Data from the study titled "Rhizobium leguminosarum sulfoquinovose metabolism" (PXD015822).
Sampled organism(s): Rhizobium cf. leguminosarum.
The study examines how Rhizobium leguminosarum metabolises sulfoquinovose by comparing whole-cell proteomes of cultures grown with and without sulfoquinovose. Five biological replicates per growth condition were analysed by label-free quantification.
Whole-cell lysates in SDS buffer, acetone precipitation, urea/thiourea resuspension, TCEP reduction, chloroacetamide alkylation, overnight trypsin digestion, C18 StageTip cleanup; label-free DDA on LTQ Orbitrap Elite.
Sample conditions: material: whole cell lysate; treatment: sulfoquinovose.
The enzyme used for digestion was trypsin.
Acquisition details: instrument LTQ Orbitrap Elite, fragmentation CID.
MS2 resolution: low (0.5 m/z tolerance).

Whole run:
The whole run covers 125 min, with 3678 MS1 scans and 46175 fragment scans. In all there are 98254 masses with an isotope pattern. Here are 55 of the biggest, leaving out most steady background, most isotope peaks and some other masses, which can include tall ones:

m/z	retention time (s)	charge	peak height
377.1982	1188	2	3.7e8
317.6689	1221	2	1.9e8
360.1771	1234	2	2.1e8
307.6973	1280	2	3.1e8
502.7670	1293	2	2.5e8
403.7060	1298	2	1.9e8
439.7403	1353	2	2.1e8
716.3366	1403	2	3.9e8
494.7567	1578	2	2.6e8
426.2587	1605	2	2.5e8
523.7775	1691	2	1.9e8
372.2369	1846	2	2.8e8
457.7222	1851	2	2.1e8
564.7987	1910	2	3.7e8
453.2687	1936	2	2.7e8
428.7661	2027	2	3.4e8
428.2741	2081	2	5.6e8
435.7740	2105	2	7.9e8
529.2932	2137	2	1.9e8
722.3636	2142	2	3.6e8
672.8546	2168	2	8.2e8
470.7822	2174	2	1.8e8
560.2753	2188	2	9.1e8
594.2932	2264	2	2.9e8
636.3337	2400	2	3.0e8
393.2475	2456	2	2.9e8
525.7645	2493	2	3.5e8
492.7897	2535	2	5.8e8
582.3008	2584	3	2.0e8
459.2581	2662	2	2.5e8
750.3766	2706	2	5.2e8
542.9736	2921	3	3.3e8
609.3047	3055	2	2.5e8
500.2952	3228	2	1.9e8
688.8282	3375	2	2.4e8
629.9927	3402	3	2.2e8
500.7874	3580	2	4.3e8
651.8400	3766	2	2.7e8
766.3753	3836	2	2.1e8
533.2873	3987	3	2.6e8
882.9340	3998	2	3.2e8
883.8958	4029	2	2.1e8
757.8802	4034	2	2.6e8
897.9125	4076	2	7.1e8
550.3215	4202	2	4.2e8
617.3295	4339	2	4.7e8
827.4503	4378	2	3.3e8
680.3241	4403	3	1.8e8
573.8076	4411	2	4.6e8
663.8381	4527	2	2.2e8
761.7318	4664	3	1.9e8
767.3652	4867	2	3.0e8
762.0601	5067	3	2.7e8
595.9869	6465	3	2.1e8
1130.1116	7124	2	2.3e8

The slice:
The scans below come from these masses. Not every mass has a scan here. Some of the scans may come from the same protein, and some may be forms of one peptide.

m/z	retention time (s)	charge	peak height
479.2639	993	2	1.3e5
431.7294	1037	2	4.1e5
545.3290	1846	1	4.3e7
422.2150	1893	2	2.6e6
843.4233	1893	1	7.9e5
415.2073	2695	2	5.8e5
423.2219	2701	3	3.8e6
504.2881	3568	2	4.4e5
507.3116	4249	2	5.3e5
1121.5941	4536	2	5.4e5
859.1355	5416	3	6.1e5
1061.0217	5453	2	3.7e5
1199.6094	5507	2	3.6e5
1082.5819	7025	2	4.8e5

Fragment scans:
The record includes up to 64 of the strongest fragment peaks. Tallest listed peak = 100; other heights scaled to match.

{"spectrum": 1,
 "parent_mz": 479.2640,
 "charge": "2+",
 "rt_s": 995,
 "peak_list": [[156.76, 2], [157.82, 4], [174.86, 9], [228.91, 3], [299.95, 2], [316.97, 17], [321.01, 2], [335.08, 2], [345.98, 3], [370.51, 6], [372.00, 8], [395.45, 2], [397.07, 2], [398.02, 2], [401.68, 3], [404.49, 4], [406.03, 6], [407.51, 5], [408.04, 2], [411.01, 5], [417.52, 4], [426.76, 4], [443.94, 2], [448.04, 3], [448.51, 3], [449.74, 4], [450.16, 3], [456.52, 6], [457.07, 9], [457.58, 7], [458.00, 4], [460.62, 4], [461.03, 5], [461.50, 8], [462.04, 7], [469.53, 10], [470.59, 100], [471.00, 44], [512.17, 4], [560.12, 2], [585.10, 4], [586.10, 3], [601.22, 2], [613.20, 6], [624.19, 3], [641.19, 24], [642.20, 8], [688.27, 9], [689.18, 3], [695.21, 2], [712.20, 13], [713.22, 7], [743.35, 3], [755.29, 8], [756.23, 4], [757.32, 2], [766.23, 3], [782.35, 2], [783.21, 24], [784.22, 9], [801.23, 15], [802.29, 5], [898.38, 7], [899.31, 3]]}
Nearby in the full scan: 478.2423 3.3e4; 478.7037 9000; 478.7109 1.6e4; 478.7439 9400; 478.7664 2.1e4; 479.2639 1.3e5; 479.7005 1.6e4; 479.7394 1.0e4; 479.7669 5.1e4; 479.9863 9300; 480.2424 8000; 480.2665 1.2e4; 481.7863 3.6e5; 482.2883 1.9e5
Rank 1: RLGANEAAR (confidence 99%)
Source protein: Heme biosynthesis protein HemY (ELI03_20645, A0A4V2IJL0, Rhizobium leguminosarum)
Explained peaks: 174.86 = y1; 316.97 = y3; 470.59 = precursor-H2O^2+; 471.00 = precursor-NH3^2+; 512.17 = b5; 560.12 = y5; 624.19 = b6-NH3; 641.19 = b6; 642.20 = b6 M+1; 688.27 = y7; 689.18 = y7 M+1; 695.21 = b7-NH3; 712.20 = b7; 713.22 = b7 M+1; 755.29 = a8; 766.23 = b8-NH3; 783.21 = b8; 801.23 = y8; 802.29 = y8 M+1

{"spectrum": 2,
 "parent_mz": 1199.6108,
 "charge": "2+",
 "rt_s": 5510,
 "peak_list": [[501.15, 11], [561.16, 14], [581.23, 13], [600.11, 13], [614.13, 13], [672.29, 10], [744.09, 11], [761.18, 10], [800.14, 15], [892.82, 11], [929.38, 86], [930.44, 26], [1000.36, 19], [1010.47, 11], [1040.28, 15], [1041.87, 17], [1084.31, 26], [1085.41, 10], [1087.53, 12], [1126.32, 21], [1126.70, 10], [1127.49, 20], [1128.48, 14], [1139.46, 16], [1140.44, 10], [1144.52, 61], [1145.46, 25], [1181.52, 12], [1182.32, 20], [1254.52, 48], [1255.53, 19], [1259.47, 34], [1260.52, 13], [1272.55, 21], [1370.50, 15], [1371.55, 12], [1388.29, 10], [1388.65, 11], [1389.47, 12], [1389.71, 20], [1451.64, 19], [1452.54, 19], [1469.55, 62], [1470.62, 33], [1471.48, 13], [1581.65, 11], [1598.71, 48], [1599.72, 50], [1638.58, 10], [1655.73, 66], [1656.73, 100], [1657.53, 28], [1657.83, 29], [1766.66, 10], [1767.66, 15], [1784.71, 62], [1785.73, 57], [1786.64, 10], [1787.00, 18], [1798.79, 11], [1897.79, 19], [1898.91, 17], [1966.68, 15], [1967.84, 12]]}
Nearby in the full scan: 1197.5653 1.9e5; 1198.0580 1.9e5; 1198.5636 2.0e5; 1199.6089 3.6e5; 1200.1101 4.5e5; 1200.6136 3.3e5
Rank 1: APFGQIEGPLEDGSAPASIETALK (confidence 99%)
Source protein: Heme biosynthesis protein HemY (ELI03_20645, A0A4V2IJL0, Rhizobium leguminosarum)
Explained peaks: 501.15 = b5; 561.16 = y5; 614.13 = b6; 761.18 = y7; 800.14 = b8 or y16^2+; 892.82 = y18^2+; 929.38 = y9; 930.44 = y9 M+1; 1000.36 = y10; 1010.47 = b10; 1041.87 = y21^2+; 1087.53 = y11; 1139.46 = b11; 1140.44 = b11 M+1; 1144.52 = y12; 1145.46 = y12 M+1; 1254.52 = b12; 1255.53 = b12 M+1; 1259.47 = y13; 1260.52 = y13 M+1; 1370.50 = a14 or y14-H2O; 1388.65 = y14; 1389.47 = y14 M+1; 1451.64 = b15-H2O; 1469.55 = b15; 1470.62 = b15 M+1; 1581.65 = y16-NH3; 1598.71 = y16; 1599.72 = y16 M+1; 1655.73 = y17; 1784.71 = y18; 1785.73 = y18 M+1; 1897.79 = y19; 1898.91 = y19 M+1; 1966.68 = b20; 1967.84 = b20 M+1

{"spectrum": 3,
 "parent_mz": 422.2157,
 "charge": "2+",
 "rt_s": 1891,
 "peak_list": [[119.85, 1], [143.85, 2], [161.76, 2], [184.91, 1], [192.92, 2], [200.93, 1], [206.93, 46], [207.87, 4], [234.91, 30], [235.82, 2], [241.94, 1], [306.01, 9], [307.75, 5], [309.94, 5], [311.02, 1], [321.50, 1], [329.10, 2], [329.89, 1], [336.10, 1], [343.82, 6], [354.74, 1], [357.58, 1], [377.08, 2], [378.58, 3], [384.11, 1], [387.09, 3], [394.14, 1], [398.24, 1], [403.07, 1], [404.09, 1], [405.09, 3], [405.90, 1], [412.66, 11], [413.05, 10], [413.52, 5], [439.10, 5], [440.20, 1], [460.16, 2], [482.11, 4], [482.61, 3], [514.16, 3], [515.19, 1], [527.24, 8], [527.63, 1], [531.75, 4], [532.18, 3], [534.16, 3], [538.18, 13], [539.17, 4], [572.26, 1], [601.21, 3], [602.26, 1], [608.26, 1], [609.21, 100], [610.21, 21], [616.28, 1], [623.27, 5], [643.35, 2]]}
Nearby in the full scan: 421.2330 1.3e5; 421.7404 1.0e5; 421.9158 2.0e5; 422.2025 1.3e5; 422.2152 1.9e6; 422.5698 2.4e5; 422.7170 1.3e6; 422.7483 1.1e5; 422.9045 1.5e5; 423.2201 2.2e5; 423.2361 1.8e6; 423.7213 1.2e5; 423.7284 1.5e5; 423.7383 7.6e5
Rank 1: SFAVEYK (confidence 99%)
Source protein: Transcriptional regulator (GR204_01610, A0A6P0AYR4, Rhizobium leguminosarum)
Explained peaks: 206.93 = a2; 234.91 = b2; 306.01 = b3; 309.94 = y2; 377.08 = a4; 378.58 = y6^2+; 387.09 = b4-H2O; 405.09 = b4; 413.05 = precursor-H2O^2+; 439.10 = y3; 440.20 = y3 M+1; 534.16 = b5; 538.18 = y4; 539.17 = y4 M+1; 609.21 = y5; 610.21 = y5 M+1

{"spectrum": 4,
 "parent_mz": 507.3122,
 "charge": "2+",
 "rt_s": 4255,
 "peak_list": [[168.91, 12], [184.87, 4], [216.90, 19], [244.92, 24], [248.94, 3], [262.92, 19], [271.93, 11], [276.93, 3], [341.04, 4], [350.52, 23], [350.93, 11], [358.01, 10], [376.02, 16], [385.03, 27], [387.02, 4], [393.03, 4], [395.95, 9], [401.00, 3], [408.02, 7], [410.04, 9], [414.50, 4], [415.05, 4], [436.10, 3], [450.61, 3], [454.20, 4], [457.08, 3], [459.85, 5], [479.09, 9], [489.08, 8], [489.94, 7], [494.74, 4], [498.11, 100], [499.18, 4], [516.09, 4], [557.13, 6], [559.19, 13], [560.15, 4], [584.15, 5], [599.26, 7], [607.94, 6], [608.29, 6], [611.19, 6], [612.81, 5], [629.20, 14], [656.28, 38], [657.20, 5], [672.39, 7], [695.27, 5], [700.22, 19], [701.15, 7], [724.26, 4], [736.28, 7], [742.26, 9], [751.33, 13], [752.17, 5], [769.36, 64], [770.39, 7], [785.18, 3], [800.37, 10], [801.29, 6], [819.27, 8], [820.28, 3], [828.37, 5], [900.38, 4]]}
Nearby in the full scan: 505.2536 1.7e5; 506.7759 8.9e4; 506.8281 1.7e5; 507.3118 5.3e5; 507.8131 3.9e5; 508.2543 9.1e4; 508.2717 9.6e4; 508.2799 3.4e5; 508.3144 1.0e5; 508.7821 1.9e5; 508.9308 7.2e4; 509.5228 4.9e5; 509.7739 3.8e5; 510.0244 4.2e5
Rank 1: LMIGTIIPR (confidence 99%)
Source protein: Flavin reductase family protein (EHI47_14165, A0A444I0Q4, Rhizobium leguminosarum)
Explained peaks: 216.90 = a2; 244.92 = b2; 271.93 = y2; 358.01 = b3; 376.02 = y7-H2O^2+; 385.03 = y3; 387.02 = a4; 415.05 = b4; 450.61 = y8^2+; 516.09 = b5; 599.26 = y5; 611.19 = b6-H2O; 629.20 = b6; 656.28 = y6; 657.20 = y6 M+1; 724.26 = b7-H2O; 742.26 = b7; 751.33 = y7-H2O; 752.17 = y7-H2O M+1; 769.36 = y7; 770.39 = y7 M+1; 900.38 = y8

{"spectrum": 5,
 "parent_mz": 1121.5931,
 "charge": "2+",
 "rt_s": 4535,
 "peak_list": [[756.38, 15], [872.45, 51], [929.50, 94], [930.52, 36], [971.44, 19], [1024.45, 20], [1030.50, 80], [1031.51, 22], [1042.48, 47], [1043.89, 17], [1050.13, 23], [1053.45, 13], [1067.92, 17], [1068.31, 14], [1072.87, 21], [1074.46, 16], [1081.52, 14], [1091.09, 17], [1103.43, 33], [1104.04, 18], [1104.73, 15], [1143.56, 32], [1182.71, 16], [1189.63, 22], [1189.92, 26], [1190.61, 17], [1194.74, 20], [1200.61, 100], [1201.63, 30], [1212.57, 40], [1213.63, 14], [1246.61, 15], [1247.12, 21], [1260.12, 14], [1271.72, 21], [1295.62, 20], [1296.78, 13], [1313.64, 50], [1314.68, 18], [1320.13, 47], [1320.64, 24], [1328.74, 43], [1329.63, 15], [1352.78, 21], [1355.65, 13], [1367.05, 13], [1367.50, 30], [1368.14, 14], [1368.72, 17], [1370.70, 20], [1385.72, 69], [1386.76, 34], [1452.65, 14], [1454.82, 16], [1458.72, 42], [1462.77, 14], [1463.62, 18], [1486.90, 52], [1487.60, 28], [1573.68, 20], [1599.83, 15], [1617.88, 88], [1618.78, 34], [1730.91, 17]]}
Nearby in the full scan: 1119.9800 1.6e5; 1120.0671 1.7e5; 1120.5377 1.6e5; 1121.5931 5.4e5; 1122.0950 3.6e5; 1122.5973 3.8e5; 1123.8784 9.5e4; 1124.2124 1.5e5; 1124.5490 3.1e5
Rank 1: ALAQAGIMTGGAGLTGPETGTIVR (confidence 90%)
Source protein: YciI family protein (HLI17_04015, A0A7Y2W3X5, Rhizobium laguerreae)
Explained peaks: 756.38 = b8; 872.45 = y8; 929.50 = y9; 930.52 = y9 M+1; 971.44 = b11; 1024.45 = b12-H2O; 1030.50 = y10; 1031.51 = y10 M+1; 1042.48 = b12; 1081.52 = b13-H2O; 1143.56 = y11; 1200.61 = y12; 1201.63 = y12 M+1; 1212.57 = b14; 1213.63 = b14 M+1; 1271.72 = y13; 1295.62 = b15-H2O; 1296.78 = b15-H2O M+1; 1313.64 = b15; 1314.68 = b15 M+1; 1328.74 = y14; 1329.63 = y14 M+1; 1370.70 = b16; 1385.72 = y15; 1386.76 = y15 M+1; 1486.90 = y16; 1599.83 = y17-H2O; 1617.88 = y17; 1618.78 = y17 M+1; 1730.91 = y18

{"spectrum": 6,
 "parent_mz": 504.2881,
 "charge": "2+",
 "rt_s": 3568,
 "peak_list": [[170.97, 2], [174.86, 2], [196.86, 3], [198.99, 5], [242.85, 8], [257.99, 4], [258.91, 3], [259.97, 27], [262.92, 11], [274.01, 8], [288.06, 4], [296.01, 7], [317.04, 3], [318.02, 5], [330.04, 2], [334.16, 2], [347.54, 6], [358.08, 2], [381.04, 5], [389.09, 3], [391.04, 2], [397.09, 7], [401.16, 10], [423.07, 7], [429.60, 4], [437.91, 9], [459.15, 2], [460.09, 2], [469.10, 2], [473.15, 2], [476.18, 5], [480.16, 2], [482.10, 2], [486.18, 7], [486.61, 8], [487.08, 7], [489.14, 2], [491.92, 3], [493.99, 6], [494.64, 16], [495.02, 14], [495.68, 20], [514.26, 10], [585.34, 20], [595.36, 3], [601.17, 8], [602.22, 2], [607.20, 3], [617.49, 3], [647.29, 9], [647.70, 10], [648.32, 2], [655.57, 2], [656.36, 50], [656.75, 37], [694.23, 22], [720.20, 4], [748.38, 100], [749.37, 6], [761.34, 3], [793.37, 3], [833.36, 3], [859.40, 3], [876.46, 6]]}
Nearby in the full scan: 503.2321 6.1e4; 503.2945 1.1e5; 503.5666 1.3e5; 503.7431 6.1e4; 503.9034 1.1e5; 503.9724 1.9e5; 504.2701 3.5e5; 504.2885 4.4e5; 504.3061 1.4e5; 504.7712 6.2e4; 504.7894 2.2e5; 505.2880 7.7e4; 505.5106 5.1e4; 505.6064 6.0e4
Rank 1: MQYALIIR (confidence 99%)
Source protein: YciI family protein (HLI17_04015, A0A7Y2W3X5, Rhizobium laguerreae)
Explained peaks: 259.97 = b2; 288.06 = y2; 401.16 = y3; 423.07 = b3; 476.18 = b4-H2O; 495.02 = precursor-H2O^2+; 514.26 = y4; 585.34 = y5; 607.20 = b5; 720.20 = b6; 748.38 = y6; 749.37 = y6 M+1; 833.36 = b7; 859.40 = y7-NH3; 876.46 = y7

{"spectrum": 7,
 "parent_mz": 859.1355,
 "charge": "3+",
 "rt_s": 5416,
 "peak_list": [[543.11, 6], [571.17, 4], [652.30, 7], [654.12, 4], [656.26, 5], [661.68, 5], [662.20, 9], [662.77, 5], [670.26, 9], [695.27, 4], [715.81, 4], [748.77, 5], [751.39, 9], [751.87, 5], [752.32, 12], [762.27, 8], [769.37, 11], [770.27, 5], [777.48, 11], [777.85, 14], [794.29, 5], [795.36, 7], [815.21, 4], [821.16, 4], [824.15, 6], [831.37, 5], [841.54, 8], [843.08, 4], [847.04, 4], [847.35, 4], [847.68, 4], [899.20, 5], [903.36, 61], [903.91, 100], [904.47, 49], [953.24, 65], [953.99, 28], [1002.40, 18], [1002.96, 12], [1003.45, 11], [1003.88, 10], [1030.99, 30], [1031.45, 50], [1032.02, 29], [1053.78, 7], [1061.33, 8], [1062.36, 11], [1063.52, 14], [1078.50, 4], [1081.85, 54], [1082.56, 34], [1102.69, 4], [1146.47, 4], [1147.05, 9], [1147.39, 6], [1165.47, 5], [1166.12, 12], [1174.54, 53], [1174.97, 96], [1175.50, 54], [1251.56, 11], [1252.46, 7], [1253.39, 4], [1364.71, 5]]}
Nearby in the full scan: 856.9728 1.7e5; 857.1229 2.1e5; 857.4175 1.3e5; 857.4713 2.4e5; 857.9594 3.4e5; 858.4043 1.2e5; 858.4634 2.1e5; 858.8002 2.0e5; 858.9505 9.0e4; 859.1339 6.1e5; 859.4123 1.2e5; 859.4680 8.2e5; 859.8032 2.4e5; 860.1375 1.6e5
Rank 1: no confident match

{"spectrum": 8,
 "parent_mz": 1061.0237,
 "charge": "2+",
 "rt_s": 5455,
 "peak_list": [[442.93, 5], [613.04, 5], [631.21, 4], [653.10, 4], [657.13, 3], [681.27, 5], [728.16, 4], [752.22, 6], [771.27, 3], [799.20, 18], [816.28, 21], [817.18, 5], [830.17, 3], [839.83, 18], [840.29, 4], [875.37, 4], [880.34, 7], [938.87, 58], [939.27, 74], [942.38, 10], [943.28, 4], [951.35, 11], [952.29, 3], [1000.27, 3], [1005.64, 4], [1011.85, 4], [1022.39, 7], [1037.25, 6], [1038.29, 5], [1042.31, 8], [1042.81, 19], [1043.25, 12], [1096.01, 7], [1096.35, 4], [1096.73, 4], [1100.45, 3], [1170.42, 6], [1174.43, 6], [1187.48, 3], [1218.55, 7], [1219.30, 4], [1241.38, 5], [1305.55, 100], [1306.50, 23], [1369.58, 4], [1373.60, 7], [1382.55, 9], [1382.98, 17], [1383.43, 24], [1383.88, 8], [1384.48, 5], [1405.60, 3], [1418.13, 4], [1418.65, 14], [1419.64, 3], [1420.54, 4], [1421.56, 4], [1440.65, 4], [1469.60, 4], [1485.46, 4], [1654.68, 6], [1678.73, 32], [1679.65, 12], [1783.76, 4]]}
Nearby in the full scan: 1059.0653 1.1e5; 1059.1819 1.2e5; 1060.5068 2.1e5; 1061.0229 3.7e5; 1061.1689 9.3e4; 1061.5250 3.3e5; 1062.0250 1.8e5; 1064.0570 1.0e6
Rank 1: AADNAPYLPWAAQATLEYR (confidence 99%)
Source protein: Heme biosynthesis protein HemY (ELI03_20645, A0A4V2IJL0, Rhizobium leguminosarum)
Explained peaks: 681.27 = y5; 752.22 = y6; 799.20 = b8-NH3; 816.28 = b8; 817.18 = b8 M+1; 839.83 = y14^2+; 875.37 = y15^2+; 880.34 = y7; 951.35 = y8; 952.29 = y8 M+1; 1022.39 = y9; 1170.42 = b11; 1241.38 = b12; 1305.55 = y11; 1306.50 = y11 M+1; 1369.58 = b13; 1418.65 = y12; 1419.64 = y12 M+1; 1440.65 = b14; 1654.68 = b16; 1678.73 = y14; 1679.65 = y14 M+1; 1783.76 = b17

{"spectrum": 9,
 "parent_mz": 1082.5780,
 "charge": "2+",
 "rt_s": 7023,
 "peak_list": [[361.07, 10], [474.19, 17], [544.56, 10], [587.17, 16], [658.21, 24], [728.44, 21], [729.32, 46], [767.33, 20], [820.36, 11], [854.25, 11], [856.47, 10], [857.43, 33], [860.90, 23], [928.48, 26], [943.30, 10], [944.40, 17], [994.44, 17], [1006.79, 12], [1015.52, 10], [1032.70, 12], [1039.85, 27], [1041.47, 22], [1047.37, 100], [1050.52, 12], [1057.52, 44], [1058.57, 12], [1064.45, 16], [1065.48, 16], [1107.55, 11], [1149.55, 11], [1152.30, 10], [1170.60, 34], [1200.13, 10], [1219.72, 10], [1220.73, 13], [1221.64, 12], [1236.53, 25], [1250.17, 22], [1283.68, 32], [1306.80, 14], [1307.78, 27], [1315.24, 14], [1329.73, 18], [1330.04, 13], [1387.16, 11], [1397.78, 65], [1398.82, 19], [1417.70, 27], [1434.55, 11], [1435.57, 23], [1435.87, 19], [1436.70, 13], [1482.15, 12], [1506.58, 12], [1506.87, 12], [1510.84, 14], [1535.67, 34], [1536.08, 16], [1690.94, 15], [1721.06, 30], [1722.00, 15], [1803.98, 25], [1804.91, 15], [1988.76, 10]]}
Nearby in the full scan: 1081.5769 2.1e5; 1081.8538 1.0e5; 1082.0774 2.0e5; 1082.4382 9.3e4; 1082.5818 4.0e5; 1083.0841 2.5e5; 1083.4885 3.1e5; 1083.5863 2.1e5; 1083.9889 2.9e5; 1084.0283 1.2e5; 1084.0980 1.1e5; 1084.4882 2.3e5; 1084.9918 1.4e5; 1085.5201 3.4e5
Rank 1: ADQEPLINLLEAQAALIEGR (confidence 99%)
Source protein: Heme biosynthesis protein HemY (ELI03_20645, A0A4V2IJL0, Rhizobium leguminosarum)
Explained peaks: 361.07 = y3; 474.19 = y4; 587.17 = y5; 658.21 = y6; 729.32 = y7; 767.33 = b7; 857.43 = y8; 860.90 = y16^2+; 928.48 = y9; 994.44 = b9; 1047.37 = y19^2+; 1057.52 = y10; 1058.57 = y10 M+1; 1107.55 = b10; 1170.60 = y11; 1219.72 = b11-NH3; 1236.53 = b11; 1283.68 = y12; 1307.78 = b12; 1397.78 = y13; 1398.82 = y13 M+1; 1417.70 = b13-H2O; 1435.57 = b13; 1506.87 = b14; 1510.84 = y14; 1690.94 = b16; 1721.06 = y16; 1722.00 = y16 M+1; 1803.98 = b17; 1804.91 = b17 M+1

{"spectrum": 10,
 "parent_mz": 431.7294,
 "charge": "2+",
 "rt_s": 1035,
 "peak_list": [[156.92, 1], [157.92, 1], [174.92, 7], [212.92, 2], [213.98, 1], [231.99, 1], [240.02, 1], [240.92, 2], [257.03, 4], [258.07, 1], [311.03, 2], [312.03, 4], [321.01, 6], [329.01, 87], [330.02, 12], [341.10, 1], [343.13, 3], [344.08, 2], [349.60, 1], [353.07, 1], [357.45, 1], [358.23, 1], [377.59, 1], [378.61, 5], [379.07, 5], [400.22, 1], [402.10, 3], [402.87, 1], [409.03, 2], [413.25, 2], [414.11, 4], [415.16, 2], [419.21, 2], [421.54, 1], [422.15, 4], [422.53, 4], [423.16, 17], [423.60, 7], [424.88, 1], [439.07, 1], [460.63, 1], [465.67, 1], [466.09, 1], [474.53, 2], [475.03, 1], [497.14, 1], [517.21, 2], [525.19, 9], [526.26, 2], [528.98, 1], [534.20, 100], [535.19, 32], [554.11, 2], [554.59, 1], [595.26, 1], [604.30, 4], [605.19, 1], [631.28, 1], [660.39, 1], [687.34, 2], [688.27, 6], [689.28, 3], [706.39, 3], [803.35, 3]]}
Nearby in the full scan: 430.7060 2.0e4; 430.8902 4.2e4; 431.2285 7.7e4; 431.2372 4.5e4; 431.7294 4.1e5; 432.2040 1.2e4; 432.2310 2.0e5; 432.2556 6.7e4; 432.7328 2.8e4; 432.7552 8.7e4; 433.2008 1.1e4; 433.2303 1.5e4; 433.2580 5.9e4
Rank 1: RGDPVYR (confidence 98%)
Source protein: YciI family protein (HLI17_04015, A0A7Y2W3X5, Rhizobium laguerreae)
Explained peaks: 174.92 = y1; 312.03 = b3-NH3; 321.01 = y2-NH3; 329.01 = b3; 409.03 = b4-NH3; 525.19 = b5; 526.26 = b5 M+1; 534.20 = y4; 535.19 = y4 M+1; 706.39 = y6

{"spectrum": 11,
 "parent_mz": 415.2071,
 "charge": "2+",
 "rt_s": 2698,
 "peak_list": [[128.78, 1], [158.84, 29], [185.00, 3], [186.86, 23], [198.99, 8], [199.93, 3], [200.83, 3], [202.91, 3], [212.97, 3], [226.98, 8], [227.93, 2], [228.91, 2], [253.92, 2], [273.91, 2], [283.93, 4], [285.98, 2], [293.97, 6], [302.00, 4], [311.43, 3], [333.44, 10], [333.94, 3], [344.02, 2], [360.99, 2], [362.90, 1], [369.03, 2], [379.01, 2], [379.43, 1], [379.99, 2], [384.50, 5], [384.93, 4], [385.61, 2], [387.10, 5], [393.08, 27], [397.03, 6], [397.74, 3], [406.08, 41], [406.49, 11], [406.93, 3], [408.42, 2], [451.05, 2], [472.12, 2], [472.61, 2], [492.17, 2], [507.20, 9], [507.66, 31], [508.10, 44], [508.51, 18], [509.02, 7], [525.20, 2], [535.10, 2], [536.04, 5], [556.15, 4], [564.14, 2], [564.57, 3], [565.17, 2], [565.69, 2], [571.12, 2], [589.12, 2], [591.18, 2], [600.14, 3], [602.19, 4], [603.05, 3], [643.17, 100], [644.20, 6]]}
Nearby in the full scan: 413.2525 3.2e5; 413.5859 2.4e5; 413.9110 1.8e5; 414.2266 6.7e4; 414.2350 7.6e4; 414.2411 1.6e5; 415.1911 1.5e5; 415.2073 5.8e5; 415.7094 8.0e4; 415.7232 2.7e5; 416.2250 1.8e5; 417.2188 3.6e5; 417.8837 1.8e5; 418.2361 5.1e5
Rank 1: not identified

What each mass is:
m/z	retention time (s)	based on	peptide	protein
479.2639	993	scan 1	RLGANEAAR	Heme biosynthesis protein HemY (A0A4V2IJL0)
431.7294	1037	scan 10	RGDPVYR	YciI family protein (A0A7Y2W3X5)
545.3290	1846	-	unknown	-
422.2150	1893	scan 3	SFAVEYK	Transcriptional regulator (A0A6P0AYR4)
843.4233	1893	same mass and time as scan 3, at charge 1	SFAVEYK	Transcriptional regulator (A0A6P0AYR4)
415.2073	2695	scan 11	unknown	-
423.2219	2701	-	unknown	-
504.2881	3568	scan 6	MQYALIIR	YciI family protein (A0A7Y2W3X5)
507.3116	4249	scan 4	LMIGTIIPR	Flavin reductase family protein (A0A444I0Q4)
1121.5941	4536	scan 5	ALAQAGIMTGGAGLTGPETGTIVR	YciI family protein (A0A7Y2W3X5)
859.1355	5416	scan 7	unknown	-
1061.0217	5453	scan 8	AADNAPYLPWAAQATLEYR	Heme biosynthesis protein HemY (A0A4V2IJL0)
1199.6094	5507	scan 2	APFGQIEGPLEDGSAPASIETALK	Heme biosynthesis protein HemY (A0A4V2IJL0)
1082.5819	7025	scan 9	ADQEPLINLLEAQAALIEGR	Heme biosynthesis protein HemY (A0A4V2IJL0)

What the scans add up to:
- Scans 1, 2, 8 and 9: 4 peptides of Heme biosynthesis protein HemY (ELI03_20645, A0A4V2IJL0, Rhizobium leguminosarum). These scans cover residues 117-136, 167-175, 181-199 and 426-449 of its 542 residues.
- Scans 5, 6 and 10: 3 peptides of YciI family protein (HLI17_04015, A0A7Y2W3X5, Rhizobium laguerreae). These scans cover residues 1-8, 17-23 and 32-55 of its 112 residues.